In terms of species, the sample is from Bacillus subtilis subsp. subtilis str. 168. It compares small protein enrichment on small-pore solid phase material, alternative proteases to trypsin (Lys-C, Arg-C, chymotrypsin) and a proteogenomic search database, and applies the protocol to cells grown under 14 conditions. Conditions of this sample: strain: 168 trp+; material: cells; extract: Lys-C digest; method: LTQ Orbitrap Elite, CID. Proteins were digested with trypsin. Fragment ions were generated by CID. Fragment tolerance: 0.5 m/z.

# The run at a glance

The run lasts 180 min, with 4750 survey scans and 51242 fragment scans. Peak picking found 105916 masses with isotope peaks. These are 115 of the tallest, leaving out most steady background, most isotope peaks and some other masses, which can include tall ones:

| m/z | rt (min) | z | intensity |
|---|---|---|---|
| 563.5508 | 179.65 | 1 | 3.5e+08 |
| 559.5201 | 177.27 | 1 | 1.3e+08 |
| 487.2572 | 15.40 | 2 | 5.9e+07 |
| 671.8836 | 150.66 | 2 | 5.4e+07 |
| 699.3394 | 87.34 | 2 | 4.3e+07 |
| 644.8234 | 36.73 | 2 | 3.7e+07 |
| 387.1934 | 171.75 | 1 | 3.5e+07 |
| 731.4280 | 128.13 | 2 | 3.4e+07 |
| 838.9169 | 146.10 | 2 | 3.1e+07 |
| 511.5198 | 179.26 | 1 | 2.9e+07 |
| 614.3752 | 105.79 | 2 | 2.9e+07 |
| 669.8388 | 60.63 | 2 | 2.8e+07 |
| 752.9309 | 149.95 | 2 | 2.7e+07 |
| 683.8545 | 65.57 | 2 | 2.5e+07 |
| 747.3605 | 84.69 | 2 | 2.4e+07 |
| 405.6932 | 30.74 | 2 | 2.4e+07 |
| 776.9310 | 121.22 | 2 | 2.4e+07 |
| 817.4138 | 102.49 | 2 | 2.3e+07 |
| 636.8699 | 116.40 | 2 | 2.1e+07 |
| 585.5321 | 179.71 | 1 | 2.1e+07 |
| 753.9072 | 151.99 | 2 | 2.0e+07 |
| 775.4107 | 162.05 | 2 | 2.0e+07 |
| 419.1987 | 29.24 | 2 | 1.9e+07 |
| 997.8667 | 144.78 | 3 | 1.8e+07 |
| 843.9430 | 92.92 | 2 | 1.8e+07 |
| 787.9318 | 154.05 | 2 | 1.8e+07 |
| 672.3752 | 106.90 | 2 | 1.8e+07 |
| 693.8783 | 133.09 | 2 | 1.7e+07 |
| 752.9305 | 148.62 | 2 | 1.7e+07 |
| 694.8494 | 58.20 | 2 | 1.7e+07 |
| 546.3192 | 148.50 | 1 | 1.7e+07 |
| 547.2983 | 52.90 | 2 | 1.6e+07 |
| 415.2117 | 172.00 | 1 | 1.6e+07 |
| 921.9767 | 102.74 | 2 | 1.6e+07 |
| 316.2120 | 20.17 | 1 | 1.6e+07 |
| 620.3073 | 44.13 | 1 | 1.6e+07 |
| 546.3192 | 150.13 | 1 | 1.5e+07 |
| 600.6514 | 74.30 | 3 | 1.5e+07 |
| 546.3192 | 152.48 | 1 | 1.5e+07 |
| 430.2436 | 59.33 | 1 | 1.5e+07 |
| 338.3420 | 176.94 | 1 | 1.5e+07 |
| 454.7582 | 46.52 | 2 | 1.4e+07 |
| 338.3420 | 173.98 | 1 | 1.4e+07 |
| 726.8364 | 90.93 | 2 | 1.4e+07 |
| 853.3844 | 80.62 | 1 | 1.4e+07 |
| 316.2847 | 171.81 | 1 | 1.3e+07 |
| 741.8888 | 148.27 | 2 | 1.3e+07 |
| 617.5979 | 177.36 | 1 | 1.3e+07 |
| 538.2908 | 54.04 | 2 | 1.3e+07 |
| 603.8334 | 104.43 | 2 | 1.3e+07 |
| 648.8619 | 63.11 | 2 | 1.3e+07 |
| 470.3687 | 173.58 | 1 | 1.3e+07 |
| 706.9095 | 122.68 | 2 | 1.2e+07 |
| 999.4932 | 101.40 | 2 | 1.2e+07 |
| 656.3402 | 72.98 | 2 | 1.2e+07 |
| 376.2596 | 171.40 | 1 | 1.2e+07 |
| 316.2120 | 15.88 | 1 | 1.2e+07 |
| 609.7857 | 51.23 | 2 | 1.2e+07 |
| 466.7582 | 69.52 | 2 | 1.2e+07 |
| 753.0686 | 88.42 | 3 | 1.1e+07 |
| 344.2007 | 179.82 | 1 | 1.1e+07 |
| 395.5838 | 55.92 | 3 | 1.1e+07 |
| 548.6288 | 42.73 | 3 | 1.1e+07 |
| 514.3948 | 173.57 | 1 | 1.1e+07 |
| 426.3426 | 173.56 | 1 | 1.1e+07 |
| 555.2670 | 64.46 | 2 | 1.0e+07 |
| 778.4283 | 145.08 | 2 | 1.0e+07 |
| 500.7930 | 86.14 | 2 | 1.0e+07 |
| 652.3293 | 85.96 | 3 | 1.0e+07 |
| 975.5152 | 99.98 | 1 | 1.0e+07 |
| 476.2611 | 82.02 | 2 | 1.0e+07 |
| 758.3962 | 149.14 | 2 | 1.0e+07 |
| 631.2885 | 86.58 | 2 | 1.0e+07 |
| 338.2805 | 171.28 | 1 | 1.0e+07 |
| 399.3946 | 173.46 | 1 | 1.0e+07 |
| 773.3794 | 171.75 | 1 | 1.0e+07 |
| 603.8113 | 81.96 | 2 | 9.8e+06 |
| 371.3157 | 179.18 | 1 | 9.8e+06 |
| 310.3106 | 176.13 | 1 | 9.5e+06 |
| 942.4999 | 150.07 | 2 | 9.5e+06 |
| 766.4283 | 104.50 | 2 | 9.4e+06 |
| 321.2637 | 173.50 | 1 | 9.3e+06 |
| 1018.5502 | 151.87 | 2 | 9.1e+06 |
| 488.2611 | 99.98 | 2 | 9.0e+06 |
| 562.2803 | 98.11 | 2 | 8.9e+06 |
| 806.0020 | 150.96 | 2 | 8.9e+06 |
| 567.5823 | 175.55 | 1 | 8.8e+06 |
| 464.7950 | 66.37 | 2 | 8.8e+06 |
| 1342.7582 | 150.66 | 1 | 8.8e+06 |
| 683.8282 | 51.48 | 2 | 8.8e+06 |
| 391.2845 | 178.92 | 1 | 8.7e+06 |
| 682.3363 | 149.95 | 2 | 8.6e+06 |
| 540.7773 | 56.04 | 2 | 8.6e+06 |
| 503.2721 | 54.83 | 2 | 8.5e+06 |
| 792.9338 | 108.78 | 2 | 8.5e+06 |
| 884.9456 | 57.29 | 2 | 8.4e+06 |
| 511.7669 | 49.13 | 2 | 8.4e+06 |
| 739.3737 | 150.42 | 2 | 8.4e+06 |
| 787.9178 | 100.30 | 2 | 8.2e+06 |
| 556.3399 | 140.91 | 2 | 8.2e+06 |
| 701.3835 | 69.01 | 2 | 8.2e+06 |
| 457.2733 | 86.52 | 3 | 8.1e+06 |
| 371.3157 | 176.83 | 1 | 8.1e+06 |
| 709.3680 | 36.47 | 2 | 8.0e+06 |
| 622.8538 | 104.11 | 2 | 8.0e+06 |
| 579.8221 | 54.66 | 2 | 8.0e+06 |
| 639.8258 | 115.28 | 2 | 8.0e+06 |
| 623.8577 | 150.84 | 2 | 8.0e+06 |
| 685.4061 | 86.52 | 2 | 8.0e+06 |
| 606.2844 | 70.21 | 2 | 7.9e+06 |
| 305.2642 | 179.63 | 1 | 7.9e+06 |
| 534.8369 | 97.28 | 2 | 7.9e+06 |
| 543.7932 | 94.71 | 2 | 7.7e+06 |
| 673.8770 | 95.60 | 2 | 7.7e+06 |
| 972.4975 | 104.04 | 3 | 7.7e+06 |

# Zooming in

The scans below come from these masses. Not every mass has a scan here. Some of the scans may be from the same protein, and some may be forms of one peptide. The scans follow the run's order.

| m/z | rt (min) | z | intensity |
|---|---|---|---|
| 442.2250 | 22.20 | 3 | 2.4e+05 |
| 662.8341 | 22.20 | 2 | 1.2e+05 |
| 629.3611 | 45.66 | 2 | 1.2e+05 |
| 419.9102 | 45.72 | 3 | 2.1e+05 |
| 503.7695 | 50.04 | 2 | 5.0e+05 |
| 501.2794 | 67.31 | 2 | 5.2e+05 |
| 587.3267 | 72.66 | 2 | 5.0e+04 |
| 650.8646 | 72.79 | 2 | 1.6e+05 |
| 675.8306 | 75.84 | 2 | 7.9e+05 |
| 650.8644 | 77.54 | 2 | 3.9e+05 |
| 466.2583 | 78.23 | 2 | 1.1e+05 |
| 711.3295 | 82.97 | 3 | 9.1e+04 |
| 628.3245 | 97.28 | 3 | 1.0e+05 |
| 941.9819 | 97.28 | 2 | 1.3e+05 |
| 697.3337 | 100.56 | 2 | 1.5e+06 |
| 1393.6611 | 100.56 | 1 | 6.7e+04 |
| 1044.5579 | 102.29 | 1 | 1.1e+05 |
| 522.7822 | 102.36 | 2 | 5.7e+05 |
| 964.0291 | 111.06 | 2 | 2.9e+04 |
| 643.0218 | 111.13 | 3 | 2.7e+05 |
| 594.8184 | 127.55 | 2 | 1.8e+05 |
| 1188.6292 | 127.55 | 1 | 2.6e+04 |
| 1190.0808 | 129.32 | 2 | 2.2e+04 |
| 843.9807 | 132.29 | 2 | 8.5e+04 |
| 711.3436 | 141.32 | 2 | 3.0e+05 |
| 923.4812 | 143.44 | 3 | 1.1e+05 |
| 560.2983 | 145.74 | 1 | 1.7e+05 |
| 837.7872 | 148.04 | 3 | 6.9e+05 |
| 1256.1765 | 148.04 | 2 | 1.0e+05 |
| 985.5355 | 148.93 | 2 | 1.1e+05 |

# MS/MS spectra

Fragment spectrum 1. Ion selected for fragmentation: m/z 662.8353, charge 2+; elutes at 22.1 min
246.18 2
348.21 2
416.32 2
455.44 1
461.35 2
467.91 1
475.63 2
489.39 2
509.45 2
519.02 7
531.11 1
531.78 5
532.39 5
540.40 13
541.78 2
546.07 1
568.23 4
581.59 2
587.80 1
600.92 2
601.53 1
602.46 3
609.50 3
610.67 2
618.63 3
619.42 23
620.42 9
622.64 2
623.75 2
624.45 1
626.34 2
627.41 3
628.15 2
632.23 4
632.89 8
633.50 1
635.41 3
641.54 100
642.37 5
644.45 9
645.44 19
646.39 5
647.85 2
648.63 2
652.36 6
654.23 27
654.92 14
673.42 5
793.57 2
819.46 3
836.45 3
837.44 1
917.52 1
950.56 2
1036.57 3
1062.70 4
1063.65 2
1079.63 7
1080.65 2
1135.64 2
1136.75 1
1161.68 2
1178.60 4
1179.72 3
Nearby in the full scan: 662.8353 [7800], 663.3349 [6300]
First choice: [Carbamyl]-HAREDAINEVK (0.85); or another sequence or form (0.15)
Source protein: Polyribonucleotide nucleotidyltransferase (pnp, P50849)
Peaks accounted for: 246.18 y2; 489.39 y4; 602.46 y5; 673.42 y6; 652.36 b5; 836.45 b7; 950.56 b8; 1079.63 b9; 540.40 b9^2+; 1178.60 b10; 635.41 b5-NH3; 819.46 b7-NH3; 837.44 b7 M+1; 1080.65 b9 M+1; 1179.72 b10 M+1

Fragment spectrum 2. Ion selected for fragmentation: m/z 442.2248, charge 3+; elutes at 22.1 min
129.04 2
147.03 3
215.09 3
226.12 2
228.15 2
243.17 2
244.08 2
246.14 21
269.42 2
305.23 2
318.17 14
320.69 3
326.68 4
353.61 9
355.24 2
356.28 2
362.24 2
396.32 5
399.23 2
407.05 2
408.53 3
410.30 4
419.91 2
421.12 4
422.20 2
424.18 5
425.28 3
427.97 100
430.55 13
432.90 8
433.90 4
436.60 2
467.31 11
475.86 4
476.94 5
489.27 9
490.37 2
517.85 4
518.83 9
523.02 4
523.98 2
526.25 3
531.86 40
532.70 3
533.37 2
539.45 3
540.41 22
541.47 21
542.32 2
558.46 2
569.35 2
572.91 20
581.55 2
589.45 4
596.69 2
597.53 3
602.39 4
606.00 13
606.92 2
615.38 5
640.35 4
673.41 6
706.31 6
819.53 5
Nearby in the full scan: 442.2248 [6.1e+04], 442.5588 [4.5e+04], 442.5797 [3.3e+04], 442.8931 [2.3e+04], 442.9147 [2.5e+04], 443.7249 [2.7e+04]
The same neutral mass as scan 1, in a different charge state and at about the same time. The peaks in common include scan 1's b9^2+, y2, y4, y5 and y6.
First choice: [Carbamyl]-HAREDAINEVK (0.85); or another sequence or form (0.15)
Source protein: Polyribonucleotide nucleotidyltransferase (pnp, P50849)
Peaks accounted for: 147.03 y1; 246.14 y2; 489.27 y4; 602.39 y5; 673.41 y6; 572.91 y10^2+; 326.68 b5^2+; 475.86 b8^2+; 540.41 b9^2+; 228.15 y2-H2O; 353.61 b6-H2O^2+ or b6-NH3^2+; 490.37 y4 M+1

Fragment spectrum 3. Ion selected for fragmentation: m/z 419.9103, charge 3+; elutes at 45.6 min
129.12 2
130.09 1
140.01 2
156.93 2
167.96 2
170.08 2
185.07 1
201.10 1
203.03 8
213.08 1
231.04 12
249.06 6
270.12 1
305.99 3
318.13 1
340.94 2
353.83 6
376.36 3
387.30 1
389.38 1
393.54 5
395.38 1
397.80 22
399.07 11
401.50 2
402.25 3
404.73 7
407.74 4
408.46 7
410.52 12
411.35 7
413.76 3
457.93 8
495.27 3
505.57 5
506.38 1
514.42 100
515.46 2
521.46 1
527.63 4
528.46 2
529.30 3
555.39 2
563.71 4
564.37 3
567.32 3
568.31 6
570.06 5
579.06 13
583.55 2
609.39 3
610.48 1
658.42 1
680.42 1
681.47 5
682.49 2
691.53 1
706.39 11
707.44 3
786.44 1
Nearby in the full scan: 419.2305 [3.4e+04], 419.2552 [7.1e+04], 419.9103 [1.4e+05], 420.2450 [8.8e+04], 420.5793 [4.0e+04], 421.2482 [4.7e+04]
First choice: TEIKQELRQL (0.99)
Source protein: 2,3,4,5-tetrahydropyridine-2,6-dicarboxylate N-acetyltransferase (dapH, O34981)
Peaks accounted for: 529.30 y4; 457.93 y7^2+; 514.42 y8^2+; 579.06 y9^2+; 231.04 b2; 399.07 y3-NH3; 203.03 a2

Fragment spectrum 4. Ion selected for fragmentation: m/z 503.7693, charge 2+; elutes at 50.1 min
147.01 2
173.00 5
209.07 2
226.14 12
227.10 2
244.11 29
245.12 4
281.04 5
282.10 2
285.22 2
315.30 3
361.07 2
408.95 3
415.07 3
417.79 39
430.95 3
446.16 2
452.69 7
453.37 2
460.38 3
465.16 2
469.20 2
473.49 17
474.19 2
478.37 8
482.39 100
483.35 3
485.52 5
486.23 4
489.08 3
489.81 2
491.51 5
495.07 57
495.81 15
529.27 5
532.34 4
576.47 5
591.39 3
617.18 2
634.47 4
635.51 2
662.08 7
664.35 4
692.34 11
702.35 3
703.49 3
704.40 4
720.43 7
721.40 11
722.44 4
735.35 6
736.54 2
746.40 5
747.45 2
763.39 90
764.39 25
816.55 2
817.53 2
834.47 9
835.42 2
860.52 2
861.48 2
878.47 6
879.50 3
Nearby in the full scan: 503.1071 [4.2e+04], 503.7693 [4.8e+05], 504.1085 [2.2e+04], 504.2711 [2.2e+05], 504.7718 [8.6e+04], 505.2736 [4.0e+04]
First choice: [Carbamyl]-ELSRYAPK (0.90)
Source protein: Polyribonucleotide nucleotidyltransferase (pnp, P50849)
Peaks accounted for: 244.11 y2; 315.30 y3; 721.40 y6; 834.47 y7; 417.79 y7^2+; 173.00 b1; 529.27 b4; 692.34 b5; 763.39 b6; 860.52 b7; 226.14 y2-H2O; 704.40 y6-NH3; 816.55 y7-H2O; 746.40 b6-NH3; 664.35 a5; 735.35 a6; 495.07 parent-H2O^2+; 722.44 y6 M+1; 747.45 b6-NH3 M+1; 764.39 b6 M+1; 835.42 y7 M+1

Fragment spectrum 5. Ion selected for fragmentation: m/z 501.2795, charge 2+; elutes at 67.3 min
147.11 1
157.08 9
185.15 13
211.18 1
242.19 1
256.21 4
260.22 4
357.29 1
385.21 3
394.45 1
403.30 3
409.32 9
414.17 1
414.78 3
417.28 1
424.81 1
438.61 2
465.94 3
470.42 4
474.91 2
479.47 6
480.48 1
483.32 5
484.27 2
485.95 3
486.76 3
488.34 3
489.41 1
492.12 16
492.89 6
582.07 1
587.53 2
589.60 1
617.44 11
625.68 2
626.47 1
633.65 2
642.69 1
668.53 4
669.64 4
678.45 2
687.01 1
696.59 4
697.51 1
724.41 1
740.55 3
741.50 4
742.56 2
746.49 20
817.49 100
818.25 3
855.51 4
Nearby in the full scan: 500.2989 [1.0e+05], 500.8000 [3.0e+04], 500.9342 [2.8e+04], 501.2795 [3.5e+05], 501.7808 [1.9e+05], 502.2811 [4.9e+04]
First choice: ALAEEDLLK (0.99)
Source protein: Polyribonucleotide nucleotidyltransferase (pnp, P50849)
Peaks accounted for: 260.22 y2; 488.34 y4; 617.44 y5; 746.49 y6; 817.49 y7; 409.32 y7^2+; 465.94 y8^2+; 185.15 b2; 256.21 b3; 385.21 b4; 855.51 b8; 470.42 y4-H2O; 157.08 a2; 492.12 parent-H2O^2+; 489.41 y4 M+1

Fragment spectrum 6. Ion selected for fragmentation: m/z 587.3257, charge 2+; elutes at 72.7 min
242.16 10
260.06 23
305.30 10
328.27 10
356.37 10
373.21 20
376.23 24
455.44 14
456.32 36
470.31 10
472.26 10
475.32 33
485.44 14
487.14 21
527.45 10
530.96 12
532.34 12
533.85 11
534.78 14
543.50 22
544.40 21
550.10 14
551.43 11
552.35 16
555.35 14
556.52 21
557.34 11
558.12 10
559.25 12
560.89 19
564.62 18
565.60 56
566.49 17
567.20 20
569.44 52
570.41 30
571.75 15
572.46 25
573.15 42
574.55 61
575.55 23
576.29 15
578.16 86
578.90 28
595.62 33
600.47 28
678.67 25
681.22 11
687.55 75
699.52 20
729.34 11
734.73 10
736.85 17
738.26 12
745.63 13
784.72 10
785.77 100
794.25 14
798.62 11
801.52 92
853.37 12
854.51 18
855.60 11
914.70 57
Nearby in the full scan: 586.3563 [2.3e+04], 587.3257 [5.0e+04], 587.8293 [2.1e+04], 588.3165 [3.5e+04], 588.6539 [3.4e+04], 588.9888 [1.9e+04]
First choice: [Carbamidomethyl]-SDINLVVAGTK (0.65); or SD[Carbamidomethyl]INLVVAGTK (0.05); or another sequence or form (0.30)
Source protein: Polyribonucleotide nucleotidyltransferase (pnp, P50849), if the peptide is right
Peaks accounted for (first sequence): 305.30 y3; 376.23 y4; 475.32 y5; 574.55 y6; 687.55 y7; 801.52 y8; 914.70 y9; 260.06 b2; 373.21 b3; 487.14 b4; 600.47 b5; 699.52 b6; 798.62 b7; 242.16 b2-H2O; 470.31 b4-NH3; 578.16 parent-H2O^2+; 575.55 y6 M+1

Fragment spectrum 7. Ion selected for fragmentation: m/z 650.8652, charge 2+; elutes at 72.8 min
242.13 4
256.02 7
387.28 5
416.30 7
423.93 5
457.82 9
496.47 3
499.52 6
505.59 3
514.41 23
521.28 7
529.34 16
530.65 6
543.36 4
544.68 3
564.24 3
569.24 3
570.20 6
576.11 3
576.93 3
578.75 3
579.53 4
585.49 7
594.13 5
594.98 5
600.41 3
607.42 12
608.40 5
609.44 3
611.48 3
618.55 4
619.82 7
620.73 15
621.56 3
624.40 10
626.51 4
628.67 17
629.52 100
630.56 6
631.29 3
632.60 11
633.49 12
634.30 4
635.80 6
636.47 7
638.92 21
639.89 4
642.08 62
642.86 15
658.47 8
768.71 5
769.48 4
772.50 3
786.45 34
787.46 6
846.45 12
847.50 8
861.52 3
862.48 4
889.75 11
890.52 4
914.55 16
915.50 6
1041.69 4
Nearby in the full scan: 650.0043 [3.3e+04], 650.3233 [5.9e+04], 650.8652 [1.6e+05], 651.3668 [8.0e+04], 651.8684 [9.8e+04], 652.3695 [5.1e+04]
Compared with scan 3, the neutral mass is about 43.01 Da heavier. Shared peaks include scan 3's y4, y7^2+ and y8^2+.
First choice: [Carbamyl]-TEIKQELRQL (0.90)
Source protein: 2,3,4,5-tetrahydropyridine-2,6-dicarboxylate N-acetyltransferase (dapH, O34981)
Peaks accounted for: 416.30 y3; 529.34 y4; 658.47 y5; 786.45 y6; 914.55 y7; 457.82 y7^2+; 514.41 y8^2+; 387.28 b3; 772.50 b6; 1041.69 b8; 242.13 y2-H2O; 256.02 b2-H2O; 642.08 parent-H2O^2+; 787.46 y6 M+1; 915.50 y7 M+1

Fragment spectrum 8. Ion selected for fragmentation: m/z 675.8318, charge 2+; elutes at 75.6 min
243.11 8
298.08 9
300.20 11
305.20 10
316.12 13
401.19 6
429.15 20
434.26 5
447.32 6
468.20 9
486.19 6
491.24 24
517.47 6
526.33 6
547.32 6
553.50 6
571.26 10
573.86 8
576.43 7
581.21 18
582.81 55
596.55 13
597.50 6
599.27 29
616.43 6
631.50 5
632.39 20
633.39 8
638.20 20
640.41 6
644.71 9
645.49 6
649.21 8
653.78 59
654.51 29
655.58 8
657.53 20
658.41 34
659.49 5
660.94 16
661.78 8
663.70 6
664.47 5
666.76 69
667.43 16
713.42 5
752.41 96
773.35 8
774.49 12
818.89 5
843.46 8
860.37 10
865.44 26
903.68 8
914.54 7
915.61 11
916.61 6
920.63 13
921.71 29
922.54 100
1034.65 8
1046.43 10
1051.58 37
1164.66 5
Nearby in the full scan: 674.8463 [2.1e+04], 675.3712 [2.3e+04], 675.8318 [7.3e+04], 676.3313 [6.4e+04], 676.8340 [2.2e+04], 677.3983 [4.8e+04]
First choice: GELEGINFGESAK (0.99)
Source protein: 2,3,4,5-tetrahydropyridine-2,6-dicarboxylate N-acetyltransferase (dapH, O34981)
Peaks accounted for: 305.20 y3; 434.26 y4; 491.24 y5; 638.20 y6; 752.41 y7; 865.44 y8; 922.54 y9; 1051.58 y10; 526.33 y10^2+; 1164.66 y11; 582.81 y11^2+; 300.20 b3; 429.15 b4; 486.19 b5; 599.27 b6; 713.42 b7; 860.37 b8; 1046.43 b10; 468.20 b5-H2O; 581.21 b6-H2O; 843.46 b8-NH3; 401.19 a4; 571.26 a6; 666.76 parent-H2O^2+

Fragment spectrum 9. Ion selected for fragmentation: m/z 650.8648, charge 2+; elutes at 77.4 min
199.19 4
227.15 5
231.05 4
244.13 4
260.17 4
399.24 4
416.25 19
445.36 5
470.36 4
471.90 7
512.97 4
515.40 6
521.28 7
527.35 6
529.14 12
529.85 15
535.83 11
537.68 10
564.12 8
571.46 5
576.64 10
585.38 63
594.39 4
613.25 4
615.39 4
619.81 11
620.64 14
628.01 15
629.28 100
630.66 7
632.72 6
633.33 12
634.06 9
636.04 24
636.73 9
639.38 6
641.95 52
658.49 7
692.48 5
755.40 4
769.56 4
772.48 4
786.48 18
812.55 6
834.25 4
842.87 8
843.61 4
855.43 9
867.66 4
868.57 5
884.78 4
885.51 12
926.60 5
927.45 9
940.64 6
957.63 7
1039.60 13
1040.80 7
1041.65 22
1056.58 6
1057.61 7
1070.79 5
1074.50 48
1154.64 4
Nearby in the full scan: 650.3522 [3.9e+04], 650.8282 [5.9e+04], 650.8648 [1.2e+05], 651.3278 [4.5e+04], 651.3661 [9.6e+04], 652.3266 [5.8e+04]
Same precursor as scan 7, but 5 min later. A modification may sit on another residue here, which would move the fragments between the two sites. Shared peaks include scan 7's b6, b8, y3, y5 and y6.
First choice: TEIK[Carbamyl]QELRQL (0.90)
Source protein: 2,3,4,5-tetrahydropyridine-2,6-dicarboxylate N-acetyltransferase (dapH, O34981)
Peaks accounted for: 260.17 y2; 416.25 y3; 658.49 y5; 786.48 y6; 957.63 y7; 1070.79 y8; 535.83 y8^2+; 231.05 b2; 515.40 b4; 772.48 b6; 885.51 b7; 1041.65 b8; 585.38 b9^2+; 399.24 y3-NH3; 940.64 y7-NH3; 755.40 b6-NH3; 615.39 a5; 641.95 parent-H2O^2+

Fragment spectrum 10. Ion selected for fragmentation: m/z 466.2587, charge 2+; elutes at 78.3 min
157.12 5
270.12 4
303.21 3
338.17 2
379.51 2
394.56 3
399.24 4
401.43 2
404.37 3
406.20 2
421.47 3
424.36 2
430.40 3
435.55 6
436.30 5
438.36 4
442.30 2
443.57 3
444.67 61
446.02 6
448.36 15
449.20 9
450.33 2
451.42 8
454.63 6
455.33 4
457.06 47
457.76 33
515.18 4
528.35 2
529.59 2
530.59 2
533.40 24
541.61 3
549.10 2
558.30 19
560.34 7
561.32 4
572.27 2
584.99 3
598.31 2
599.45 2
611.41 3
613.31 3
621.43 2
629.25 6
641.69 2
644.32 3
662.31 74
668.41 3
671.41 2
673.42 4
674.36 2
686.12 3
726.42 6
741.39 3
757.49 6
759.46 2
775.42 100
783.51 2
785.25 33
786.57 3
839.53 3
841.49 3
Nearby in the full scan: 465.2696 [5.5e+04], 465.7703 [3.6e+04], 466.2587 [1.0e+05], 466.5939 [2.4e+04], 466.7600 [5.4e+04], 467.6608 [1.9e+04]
First choice: [Carbamyl]-IIEETGVK (0.85); or another sequence or form (0.15)
Source protein: Polyribonucleotide nucleotidyltransferase (pnp, P50849)
Peaks accounted for: 303.21 y3; 533.40 y5; 662.31 y6; 775.42 y7; 157.12 b1; 270.12 b2; 399.24 b3; 528.35 b4; 629.25 b5; 785.25 b7; 515.18 y5-H2O; 644.32 y6-H2O; 457.06 parent-H2O^2+

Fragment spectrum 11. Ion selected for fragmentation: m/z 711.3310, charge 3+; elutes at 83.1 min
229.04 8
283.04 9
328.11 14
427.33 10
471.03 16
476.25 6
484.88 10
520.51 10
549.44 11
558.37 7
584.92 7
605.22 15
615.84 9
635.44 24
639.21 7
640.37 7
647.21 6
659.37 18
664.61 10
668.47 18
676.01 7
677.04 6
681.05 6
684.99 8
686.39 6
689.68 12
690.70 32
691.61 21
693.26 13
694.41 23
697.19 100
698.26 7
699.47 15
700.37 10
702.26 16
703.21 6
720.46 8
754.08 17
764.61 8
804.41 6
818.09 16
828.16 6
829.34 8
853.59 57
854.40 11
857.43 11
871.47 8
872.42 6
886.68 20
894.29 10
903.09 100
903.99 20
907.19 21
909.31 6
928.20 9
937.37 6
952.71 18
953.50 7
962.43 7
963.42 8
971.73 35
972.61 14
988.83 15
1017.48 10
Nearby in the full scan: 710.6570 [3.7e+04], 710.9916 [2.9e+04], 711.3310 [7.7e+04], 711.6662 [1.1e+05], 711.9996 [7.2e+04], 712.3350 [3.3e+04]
First choice: [Carbamyl]-NAVVAKFEDEEHDEDTIK (0.80); or another sequence or form (0.20)
Source protein: Polyribonucleotide nucleotidyltransferase (pnp, P50849), if the peptide is right
Peaks accounted for: 476.25 y4; 605.22 y5; 720.46 y6; 857.43 y7; 558.37 y9^2+; 615.84 y10^2+; 754.08 y12^2+; 818.09 y13^2+; 853.59 y14^2+; 903.09 y15^2+; 952.71 y16^2+; 635.44 y16^3+; 229.04 b2; 328.11 b3; 427.33 b4; 1017.48 b9; 764.61 b13^2+; 829.34 b14^2+; 886.68 b15^2+; 702.26 y6-H2O; 703.21 y6-H2O M+1

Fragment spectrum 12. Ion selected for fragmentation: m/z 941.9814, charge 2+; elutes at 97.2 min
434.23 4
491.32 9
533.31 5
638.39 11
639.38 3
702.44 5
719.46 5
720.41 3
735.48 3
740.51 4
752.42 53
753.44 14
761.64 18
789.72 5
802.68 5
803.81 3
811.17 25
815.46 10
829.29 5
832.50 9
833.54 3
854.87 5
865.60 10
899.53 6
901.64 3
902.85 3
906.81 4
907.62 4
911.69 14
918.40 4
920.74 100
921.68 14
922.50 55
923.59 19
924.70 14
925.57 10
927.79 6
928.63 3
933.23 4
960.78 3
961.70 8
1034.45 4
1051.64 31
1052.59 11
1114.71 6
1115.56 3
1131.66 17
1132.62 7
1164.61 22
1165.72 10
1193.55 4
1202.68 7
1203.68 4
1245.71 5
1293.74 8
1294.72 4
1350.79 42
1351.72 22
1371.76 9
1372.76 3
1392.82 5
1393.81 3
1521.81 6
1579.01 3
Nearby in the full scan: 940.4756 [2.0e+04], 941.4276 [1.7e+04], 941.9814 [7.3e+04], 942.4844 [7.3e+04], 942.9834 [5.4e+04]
Against scan 8, this peptide measures about 532.30 Da heavier. Shared peaks include that scan's y4, y5, y6, y7, y8, y9, y10 and y11. Moved by the same mass: scan 8's b3 to 832.50 (b7 here), b4 to 961.70 (b8 here), b6 to 1131.66 (b10 here), b7 to 1245.71 (b11 here), b8 to 1392.82 (b12 here).
First choice: VYVK[Carbamyl]GELEGINFGESAK (0.90)
Source protein: 2,3,4,5-tetrahydropyridine-2,6-dicarboxylate N-acetyltransferase (dapH, O34981)
Peaks accounted for: 434.23 y4; 491.32 y5; 638.39 y6; 752.42 y7; 865.60 y8; 922.50 y9; 1051.64 y10; 1164.61 y11; 1293.74 y12; 1350.79 y13; 1521.81 y14; 761.64 y14^2+; 811.17 y15^2+; 533.31 b4; 719.46 b6; 832.50 b7; 961.70 b8; 1131.66 b10; 1245.71 b11; 1392.82 b12; 735.48 y7-NH3; 1034.45 y10-NH3; 702.44 b6-NH3; 815.46 b7-NH3; 1114.71 b10-NH3; 933.23 parent-H2O^2+; 639.38 y6 M+1; 720.41 b6 M+1; 753.44 y7 M+1; 833.54 b7 M+1; 923.59 y9 M+1; 1052.59 y10 M+1; 1115.56 b10-NH3 M+1; 1132.62 b10 M+1; 1165.72 y11 M+1; 1294.72 y12 M+1; 1351.72 y13 M+1; 1393.81 b12 M+1

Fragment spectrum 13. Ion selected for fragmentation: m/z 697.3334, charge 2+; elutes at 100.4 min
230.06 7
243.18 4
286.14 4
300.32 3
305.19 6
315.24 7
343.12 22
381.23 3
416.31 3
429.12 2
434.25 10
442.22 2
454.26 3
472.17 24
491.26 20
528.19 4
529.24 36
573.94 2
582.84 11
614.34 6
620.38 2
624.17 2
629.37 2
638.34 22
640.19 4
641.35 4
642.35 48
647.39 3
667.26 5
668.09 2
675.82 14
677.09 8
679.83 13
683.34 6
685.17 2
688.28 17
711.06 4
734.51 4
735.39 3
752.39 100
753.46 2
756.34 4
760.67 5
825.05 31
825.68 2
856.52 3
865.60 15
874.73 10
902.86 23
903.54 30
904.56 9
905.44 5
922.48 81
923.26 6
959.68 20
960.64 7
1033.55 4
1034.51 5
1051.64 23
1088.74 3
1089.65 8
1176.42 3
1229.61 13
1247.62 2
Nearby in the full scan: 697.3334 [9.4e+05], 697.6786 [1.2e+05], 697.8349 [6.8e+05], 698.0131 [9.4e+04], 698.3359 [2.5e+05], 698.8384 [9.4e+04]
Compared with scan 8, the neutral mass is about 43.00 Da heavier. Shared peaks include that scan's y4, y5, y6, y7, y8, y9, y10 and y11^2+. Shifted by that mass: scan 8's b3 to 343.12, b4 to 472.17, b5 to 529.24, b6 to 642.35, b7 to 756.34.
First choice: [Carbamyl]-GELEGINFGESAK (0.90)
Source protein: 2,3,4,5-tetrahydropyridine-2,6-dicarboxylate N-acetyltransferase (dapH, O34981)
Peaks accounted for: 305.19 y3; 434.25 y4; 491.26 y5; 638.34 y6; 752.39 y7; 865.60 y8; 922.48 y9; 1051.64 y10; 582.84 y11^2+; 647.39 y12^2+; 230.06 b2; 343.12 b3; 472.17 b4; 529.24 b5; 642.35 b6; 756.34 b7; 903.54 b8; 1089.65 b10; 1176.42 b11; 1247.62 b12; 416.31 y4-H2O; 620.38 y6-H2O; 734.51 y7-H2O; 1033.55 y10-H2O; 1034.51 y10-NH3; 454.26 b4-H2O; 1229.61 b12-H2O; 315.24 a3; 614.34 a6; 688.28 parent-H2O^2+; 753.46 y7 M+1; 904.56 b8 M+1

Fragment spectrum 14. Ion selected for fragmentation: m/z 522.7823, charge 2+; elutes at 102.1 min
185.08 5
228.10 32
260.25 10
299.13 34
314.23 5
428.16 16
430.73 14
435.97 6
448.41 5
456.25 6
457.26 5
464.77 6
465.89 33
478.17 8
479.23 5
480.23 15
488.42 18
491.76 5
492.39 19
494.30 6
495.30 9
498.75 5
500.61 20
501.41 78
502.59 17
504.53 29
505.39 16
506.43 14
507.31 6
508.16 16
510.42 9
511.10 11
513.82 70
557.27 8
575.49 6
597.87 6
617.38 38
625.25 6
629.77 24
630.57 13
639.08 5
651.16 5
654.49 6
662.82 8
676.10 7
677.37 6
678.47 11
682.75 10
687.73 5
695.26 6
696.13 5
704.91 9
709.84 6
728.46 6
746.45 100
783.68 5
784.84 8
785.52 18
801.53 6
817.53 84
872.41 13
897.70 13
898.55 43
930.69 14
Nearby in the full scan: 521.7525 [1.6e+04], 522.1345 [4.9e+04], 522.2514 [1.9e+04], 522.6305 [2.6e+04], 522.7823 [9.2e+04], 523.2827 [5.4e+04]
Relative to scan 5, this peptide measures about 43.01 Da heavier. The peaks in common include that scan's y2, y4, y5, y6, y7 and y8^2+. Moved by the same mass: that scan's b2 to 228.10, b3 to 299.13, b4 to 428.16, b8 to 898.55.
First choice: [Carbamyl]-ALAEEDLLK (0.90)
Source protein: Polyribonucleotide nucleotidyltransferase (pnp, P50849)
Peaks accounted for: 260.25 y2; 488.42 y4; 617.38 y5; 746.45 y6; 817.53 y7; 930.69 y8; 465.89 y8^2+; 228.10 b2; 299.13 b3; 428.16 b4; 557.27 b5; 785.52 b7; 898.55 b8; 728.46 y6-H2O; 654.49 b6-H2O; 513.82 parent-H2O^2+

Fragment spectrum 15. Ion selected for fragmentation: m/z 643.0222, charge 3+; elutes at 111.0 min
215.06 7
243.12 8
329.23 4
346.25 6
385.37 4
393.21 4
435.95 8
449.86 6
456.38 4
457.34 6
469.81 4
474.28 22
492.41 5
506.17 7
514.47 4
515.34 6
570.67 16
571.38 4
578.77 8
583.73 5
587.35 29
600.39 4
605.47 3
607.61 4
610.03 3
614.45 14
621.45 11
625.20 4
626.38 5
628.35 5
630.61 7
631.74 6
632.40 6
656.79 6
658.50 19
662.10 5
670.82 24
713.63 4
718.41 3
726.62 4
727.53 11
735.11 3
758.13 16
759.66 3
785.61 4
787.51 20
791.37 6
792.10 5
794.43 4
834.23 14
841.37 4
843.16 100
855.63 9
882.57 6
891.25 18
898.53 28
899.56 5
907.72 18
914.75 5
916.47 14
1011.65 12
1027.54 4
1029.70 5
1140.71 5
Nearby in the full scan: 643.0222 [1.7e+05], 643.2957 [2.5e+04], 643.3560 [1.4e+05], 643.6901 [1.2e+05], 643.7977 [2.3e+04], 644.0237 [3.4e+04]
First choice: IEGLSREILEEALQQAK (0.99)
Source protein: Polyribonucleotide nucleotidyltransferase (pnp, P50849)
Peaks accounted for: 346.25 y3; 474.28 y4; 587.35 y5; 658.50 y6; 787.51 y7; 916.47 y8; 1029.70 y9; 515.34 y9^2+; 758.13 y13^2+; 843.16 y15^2+; 907.72 y16^2+; 243.12 b2; 393.21 b7^2+; 898.53 b8; 1011.65 b9; 1140.71 b10; 570.67 b10^2+; 670.82 b12^2+; 727.53 b13^2+; 855.63 b15^2+; 891.25 b16^2+; 215.06 a2; 899.56 b8 M+1

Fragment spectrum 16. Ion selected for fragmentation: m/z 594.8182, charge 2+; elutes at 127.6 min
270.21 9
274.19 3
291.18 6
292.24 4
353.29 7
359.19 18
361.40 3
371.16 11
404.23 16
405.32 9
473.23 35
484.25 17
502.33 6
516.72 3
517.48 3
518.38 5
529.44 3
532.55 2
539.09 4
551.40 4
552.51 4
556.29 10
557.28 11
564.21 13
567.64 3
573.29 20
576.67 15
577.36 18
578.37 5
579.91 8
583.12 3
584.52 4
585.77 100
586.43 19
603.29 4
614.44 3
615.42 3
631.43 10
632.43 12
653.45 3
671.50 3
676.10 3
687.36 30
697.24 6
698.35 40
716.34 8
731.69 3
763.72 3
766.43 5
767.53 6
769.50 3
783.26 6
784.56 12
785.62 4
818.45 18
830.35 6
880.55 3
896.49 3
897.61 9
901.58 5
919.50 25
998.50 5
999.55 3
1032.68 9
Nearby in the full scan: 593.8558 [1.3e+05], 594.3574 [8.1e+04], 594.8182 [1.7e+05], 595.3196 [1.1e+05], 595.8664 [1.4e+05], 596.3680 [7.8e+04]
First choice: [Carbamyl]-ILTMTINPDK (0.90)
Source protein: Polyribonucleotide nucleotidyltransferase (pnp, P50849)
Peaks accounted for: 359.19 y3; 473.23 y4; 687.36 y6; 818.45 y7; 919.50 y8; 1032.68 y9; 270.21 b2; 371.16 b3; 502.33 b4; 603.29 b5; 716.34 b6; 353.29 b3-H2O; 484.25 b4-H2O; 698.35 b6-H2O; 585.77 parent-H2O^2+

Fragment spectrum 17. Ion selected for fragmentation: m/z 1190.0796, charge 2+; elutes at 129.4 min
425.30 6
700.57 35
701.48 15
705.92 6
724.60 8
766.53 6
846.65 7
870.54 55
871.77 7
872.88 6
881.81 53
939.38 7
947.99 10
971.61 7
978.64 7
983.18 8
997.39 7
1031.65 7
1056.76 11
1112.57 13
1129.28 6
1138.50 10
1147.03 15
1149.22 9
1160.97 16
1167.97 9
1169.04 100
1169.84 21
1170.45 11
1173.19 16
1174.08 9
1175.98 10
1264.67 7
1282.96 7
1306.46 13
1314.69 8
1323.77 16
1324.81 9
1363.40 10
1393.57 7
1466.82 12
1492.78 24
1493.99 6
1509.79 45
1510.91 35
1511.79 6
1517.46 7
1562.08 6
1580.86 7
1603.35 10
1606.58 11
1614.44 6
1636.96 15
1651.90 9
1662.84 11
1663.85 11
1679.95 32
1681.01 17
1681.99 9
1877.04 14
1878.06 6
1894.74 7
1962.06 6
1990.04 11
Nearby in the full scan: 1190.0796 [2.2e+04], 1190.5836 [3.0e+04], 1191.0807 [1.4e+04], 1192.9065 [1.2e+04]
First choice: [Carbamyl]-IASTSDC[Carbamidomethyl]RLFEADGLPVIDEK (0.30); or another sequence or form (0.70)
Source protein: Immunity protein YokJ (yokJ, O31997), if the peptide is right
Peaks accounted for: 700.57 y6; 870.54 y8; 1056.76 y10; 881.81 y15^2+; 1877.04 y16; 939.38 y16^2+; 1323.77 b11; 1509.79 b13; 1679.95 b15; 1492.78 b13-NH3; 1662.84 b15-NH3; 1651.90 a15; 701.48 y6 M+1; 1324.81 b11 M+1; 1510.91 b13 M+1; 1663.85 b15-NH3 M+1; 1681.01 b15 M+1; 1878.06 y16 M+1

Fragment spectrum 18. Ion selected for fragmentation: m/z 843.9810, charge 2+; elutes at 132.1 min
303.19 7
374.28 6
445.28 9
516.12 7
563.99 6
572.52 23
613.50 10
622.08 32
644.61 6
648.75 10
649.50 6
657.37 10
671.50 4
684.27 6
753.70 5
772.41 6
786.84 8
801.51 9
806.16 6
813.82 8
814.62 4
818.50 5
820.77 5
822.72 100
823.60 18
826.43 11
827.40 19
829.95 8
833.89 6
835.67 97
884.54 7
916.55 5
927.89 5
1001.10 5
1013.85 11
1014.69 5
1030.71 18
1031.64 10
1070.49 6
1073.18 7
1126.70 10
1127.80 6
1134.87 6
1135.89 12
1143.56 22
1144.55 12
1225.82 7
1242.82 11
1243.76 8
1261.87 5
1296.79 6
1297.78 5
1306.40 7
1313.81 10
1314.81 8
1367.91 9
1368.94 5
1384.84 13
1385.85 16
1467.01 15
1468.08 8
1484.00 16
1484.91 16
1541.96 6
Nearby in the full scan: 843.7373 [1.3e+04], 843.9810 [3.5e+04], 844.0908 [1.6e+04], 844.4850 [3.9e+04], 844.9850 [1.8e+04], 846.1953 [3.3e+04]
First choice: [Carbamyl]-RLIAFQEEIVAAVGK (0.75); or another sequence or form (0.25)
Source protein: Polyribonucleotide nucleotidyltransferase (pnp, P50849), if the peptide is right
Peaks accounted for: 303.19 y3; 374.28 y4; 445.28 y5; 657.37 y7; 1261.87 y12; 644.61 b5; 772.41 b6; 1030.71 b8; 1143.56 b9; 572.52 b9^2+; 1242.82 b10; 622.08 b10^2+; 1313.81 b11; 1384.84 b12; 1484.00 b13; 884.54 b7-NH3; 1126.70 b9-NH3; 1225.82 b10-NH3; 1296.79 b11-NH3; 1367.91 b12-NH3; 1467.01 b13-NH3; 1031.64 b8 M+1; 1127.80 b9-NH3 M+1; 1144.55 b9 M+1; 1297.78 b11-NH3 M+1; 1314.81 b11 M+1; 1368.94 b12-NH3 M+1; 1468.08 b13-NH3 M+1; 1484.91 b13 M+1

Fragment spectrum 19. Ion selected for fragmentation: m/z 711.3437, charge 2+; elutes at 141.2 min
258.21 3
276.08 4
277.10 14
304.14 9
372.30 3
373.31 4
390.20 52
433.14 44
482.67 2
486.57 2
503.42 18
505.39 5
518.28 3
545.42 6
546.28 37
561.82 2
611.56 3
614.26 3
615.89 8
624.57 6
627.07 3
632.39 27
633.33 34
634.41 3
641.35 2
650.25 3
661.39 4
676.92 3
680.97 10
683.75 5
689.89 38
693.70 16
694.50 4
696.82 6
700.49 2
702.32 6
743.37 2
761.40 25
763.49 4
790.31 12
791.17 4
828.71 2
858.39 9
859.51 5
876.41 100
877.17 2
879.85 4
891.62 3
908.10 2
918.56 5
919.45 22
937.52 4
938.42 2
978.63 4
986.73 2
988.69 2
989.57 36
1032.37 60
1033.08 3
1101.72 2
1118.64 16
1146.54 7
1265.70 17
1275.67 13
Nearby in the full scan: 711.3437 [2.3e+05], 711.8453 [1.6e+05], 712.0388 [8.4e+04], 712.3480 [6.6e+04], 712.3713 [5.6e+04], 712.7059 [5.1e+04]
First choice: [Carbamyl]-LFEIDEELNEK (0.90)
Source protein: Polyribonucleotide nucleotidyltransferase (pnp, P50849)
Peaks accounted for: 390.20 y3; 503.42 y4; 632.39 y5; 761.40 y6; 876.41 y7; 989.57 y8; 1118.64 y9; 1265.70 y10; 633.33 y10^2+; 304.14 b2; 433.14 b3; 546.28 b4; 661.39 b5; 790.31 b6; 919.45 b7; 1032.37 b8; 1146.54 b9; 1275.67 b10; 258.21 y2-H2O; 614.26 y5-H2O; 743.37 y6-H2O; 858.39 y7-H2O; 518.28 a4; 702.32 parent-H2O^2+; 791.17 b6 M+1

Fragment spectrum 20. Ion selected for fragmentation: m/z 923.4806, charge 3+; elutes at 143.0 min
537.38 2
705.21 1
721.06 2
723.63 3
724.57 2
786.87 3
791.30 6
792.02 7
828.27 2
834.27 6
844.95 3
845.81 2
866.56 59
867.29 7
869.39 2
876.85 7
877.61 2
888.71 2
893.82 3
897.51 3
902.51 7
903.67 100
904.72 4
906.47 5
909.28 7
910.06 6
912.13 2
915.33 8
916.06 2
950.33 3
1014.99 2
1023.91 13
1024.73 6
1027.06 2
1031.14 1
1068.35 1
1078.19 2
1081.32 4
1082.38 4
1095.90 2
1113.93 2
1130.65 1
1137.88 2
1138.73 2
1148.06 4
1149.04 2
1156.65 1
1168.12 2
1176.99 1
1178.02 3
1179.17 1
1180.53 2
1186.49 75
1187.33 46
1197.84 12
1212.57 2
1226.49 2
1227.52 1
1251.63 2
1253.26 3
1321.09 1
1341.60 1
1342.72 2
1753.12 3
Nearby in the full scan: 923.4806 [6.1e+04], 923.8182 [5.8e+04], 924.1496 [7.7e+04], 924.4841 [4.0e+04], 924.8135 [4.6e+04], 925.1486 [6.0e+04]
First choice: [Carbamyl]-EPKPLDFFPLTVNYEERLYAVGK (0.70); or EPK[Carbamyl]PLDFFPLTVNYEERLYAVGK (0.10); or another sequence or form (0.20)
Source protein: Polyribonucleotide nucleotidyltransferase (pnp, P50849), if the peptide is right
Peaks accounted for (first sequence): 950.33 y16^2+; 1023.91 y17^2+; 1081.32 y18^2+; 1137.88 y19^2+; 1186.49 y20^2+; 791.30 y20^3+; 866.56 y22^3+; 1197.84 b19^2+

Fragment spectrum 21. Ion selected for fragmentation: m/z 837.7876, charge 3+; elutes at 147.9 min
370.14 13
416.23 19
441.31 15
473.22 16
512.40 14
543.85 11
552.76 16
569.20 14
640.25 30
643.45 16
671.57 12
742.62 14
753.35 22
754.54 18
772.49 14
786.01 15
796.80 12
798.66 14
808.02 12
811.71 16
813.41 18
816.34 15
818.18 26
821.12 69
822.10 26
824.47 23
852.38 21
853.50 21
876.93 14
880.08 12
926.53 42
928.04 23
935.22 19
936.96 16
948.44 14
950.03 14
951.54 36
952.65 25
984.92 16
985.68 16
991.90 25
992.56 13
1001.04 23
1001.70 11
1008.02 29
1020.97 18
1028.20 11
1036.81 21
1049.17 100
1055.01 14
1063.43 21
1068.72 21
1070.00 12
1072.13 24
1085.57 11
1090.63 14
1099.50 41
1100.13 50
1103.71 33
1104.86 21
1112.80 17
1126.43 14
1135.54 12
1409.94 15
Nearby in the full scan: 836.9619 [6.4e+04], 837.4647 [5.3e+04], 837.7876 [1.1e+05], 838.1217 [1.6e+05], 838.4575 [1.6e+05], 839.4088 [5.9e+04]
First choice: [Carbamyl]-GAVVAAGAIVVNDVEPYTVVAGTPAK (0.90)
Source protein: 2,3,4,5-tetrahydropyridine-2,6-dicarboxylate N-acetyltransferase (dapH, O34981)
Peaks accounted for: 416.23 y4; 473.22 y5; 643.45 y7; 1103.71 y11; 880.08 y17^2+; 936.96 y18^2+; 1001.04 y20^2+; 370.14 b4; 441.31 b5; 569.20 b7; 640.25 b8; 852.38 b10; 951.54 b11; 935.22 b19^2+; 1099.50 b23^2+; 1085.57 y11-H2O; 824.47 a10; 753.35 b9 or b16^2+; 952.65 b11 M+1; 1104.86 y11 M+1

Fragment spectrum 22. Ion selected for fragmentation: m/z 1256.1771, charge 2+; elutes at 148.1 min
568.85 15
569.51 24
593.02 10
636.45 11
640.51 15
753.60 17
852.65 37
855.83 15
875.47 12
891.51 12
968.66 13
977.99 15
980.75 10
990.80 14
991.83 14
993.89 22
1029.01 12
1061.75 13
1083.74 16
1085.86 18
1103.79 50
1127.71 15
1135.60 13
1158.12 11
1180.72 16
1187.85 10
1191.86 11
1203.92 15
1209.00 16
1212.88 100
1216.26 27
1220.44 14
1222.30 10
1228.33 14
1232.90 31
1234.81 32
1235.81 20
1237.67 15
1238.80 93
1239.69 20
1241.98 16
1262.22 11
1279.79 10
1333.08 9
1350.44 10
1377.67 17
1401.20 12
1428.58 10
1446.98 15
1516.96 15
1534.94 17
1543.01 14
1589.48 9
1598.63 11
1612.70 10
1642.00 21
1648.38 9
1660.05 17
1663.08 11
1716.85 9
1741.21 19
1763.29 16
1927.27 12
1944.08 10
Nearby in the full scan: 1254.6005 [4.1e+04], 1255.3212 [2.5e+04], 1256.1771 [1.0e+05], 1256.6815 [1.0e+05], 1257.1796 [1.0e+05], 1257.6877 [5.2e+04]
First choice: [Carbamyl]-GAVVAAGAIVVNDVEPYTVVAGTPAK (0.40); or another sequence or form (0.60)
Source protein: 2,3,4,5-tetrahydropyridine-2,6-dicarboxylate N-acetyltransferase (dapH, O34981), if the peptide is right
Peaks accounted for: 1103.79 y11; 1232.90 y12; 1446.98 y14; 1660.05 y16; 569.51 b7; 640.51 b8; 753.60 b9; 852.65 b10; 1180.72 b13; 1279.79 b14; 1642.00 y16-H2O

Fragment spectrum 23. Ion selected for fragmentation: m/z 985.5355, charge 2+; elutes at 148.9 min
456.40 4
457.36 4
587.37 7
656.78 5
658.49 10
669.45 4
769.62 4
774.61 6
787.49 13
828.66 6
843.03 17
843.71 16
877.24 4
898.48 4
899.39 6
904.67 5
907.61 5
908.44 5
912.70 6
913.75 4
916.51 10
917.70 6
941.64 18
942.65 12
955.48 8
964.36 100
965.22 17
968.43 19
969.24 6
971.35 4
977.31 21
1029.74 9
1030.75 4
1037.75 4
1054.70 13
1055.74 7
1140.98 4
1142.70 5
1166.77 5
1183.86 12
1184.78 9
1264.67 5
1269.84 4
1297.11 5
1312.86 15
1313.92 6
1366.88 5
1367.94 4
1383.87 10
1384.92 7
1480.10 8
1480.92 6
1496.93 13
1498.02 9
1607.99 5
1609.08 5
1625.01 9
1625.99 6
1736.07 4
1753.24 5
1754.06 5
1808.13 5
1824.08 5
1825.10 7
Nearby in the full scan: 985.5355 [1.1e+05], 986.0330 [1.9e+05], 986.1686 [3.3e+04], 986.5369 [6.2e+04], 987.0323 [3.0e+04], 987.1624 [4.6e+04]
Compared with scan 15, the neutral mass is about 43.01 Da heavier. Shared peaks include that scan's y5, y6, y7, y8, y9, y15^2+ and y16^2+. Shifted by that mass: scan 15's b8 to 941.64, b9 to 1054.70, b10 to 1183.86.
First choice: [Carbamyl]-IEGLSREILEEALQQAK (0.85); or another sequence or form (0.15)
Source protein: Polyribonucleotide nucleotidyltransferase (pnp, P50849)
Peaks accounted for: 587.37 y5; 658.49 y6; 787.49 y7; 916.51 y8; 1029.74 y9; 1142.70 y10; 843.03 y15^2+; 907.61 y16^2+; 828.66 b7; 941.64 b8; 1054.70 b9; 1183.86 b10; 1312.86 b11; 1383.87 b12; 1496.93 b13; 1625.01 b14; 1824.08 b16; 457.36 y4-NH3; 769.62 y7-H2O; 1037.75 b9-NH3; 1166.77 b10-NH3; 1366.88 b12-NH3; 1607.99 b14-NH3; 1736.07 b15-NH3; 917.70 y8 M+1; 942.65 b8 M+1; 1030.75 y9 M+1; 1055.74 b9 M+1; 1184.78 b10 M+1; 1313.92 b11 M+1; 1367.94 b12-NH3 M+1; 1384.92 b12 M+1; 1498.02 b13 M+1; 1609.08 b14-NH3 M+1; 1625.99 b14 M+1

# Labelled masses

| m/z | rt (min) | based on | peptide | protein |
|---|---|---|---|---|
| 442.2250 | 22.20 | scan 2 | [Carbamyl]-HAREDAINEVK | pnp |
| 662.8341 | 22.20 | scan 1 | [Carbamyl]-HAREDAINEVK | pnp |
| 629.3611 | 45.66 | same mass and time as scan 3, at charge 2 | TEIKQELRQL | dapH |
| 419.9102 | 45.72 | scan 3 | TEIKQELRQL | dapH |
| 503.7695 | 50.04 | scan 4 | [Carbamyl]-ELSRYAPK | pnp |
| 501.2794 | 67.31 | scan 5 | ALAEEDLLK | pnp |
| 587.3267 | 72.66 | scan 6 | [Carbamidomethyl]-SDINLVVAGTK (uncertain) | pnp, if the peptide is right |
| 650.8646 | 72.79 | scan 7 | [Carbamyl]-TEIKQELRQL | dapH |
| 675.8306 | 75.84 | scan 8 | GELEGINFGESAK | dapH |
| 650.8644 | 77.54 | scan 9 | TEIK[Carbamyl]QELRQL | dapH |
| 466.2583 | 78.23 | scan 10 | [Carbamyl]-IIEETGVK | pnp |
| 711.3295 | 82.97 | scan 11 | [Carbamyl]-NAVVAKFEDEEHDEDTIK (uncertain) | pnp, if the peptide is right |
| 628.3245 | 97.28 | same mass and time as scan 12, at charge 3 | VYVK[Carbamyl]GELEGINFGESAK | dapH |
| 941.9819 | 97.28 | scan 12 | VYVK[Carbamyl]GELEGINFGESAK | dapH |
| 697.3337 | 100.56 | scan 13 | [Carbamyl]-GELEGINFGESAK | dapH |
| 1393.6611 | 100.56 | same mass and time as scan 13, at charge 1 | [Carbamyl]-GELEGINFGESAK | dapH |
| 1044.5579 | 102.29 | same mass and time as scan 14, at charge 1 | [Carbamyl]-ALAEEDLLK | pnp |
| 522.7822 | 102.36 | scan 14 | [Carbamyl]-ALAEEDLLK | pnp |
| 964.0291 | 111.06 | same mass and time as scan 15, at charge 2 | IEGLSREILEEALQQAK | pnp |
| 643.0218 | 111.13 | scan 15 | IEGLSREILEEALQQAK | pnp |
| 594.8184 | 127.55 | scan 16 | [Carbamyl]-ILTMTINPDK | pnp |
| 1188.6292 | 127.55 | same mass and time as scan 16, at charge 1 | [Carbamyl]-ILTMTINPDK | pnp |
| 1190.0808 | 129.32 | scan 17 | [Carbamyl]-IASTSDC[Carbamidomethyl]RLFEADGLPVIDEK (only a guess) | yokJ, if the peptide is right |
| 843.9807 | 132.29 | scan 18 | [Carbamyl]-RLIAFQEEIVAAVGK (uncertain) | pnp, if the peptide is right |
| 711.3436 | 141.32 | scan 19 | [Carbamyl]-LFEIDEELNEK | pnp |
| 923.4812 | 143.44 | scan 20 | [Carbamyl]-EPKPLDFFPLTVNYEERLYAVGK (uncertain) | pnp, if the peptide is right |
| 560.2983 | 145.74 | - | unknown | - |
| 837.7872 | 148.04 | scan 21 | [Carbamyl]-GAVVAAGAIVVNDVEPYTVVAGTPAK | dapH |
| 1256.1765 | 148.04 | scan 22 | [Carbamyl]-GAVVAAGAIVVNDVEPYTVVAGTPAK (only a guess) | dapH, if the peptide is right |
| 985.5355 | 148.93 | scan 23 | [Carbamyl]-IEGLSREILEEALQQAK | pnp |

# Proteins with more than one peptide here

- Scans 1, 2, 4, 5, 10, 14, 15, 16, 19 and 23: 7 peptides of Polyribonucleotide nucleotidyltransferase (pnp, P50849). These scans cover residues 235-245, 248-256, 264-274, 512-528, 548-565 and 580-587 of its 705 residues. Scans 6, 11, 18 and 20 may belong here too.
- Scans 3, 7, 8, 9, 12, 13 and 21: 4 peptides of 2,3,4,5-tetrahydropyridine-2,6-dicarboxylate N-acetyltransferase (dapH, O34981). These scans cover residues 24-40, 189-214 and 227-236 of its 236 residues. Scan 22 may belong here too.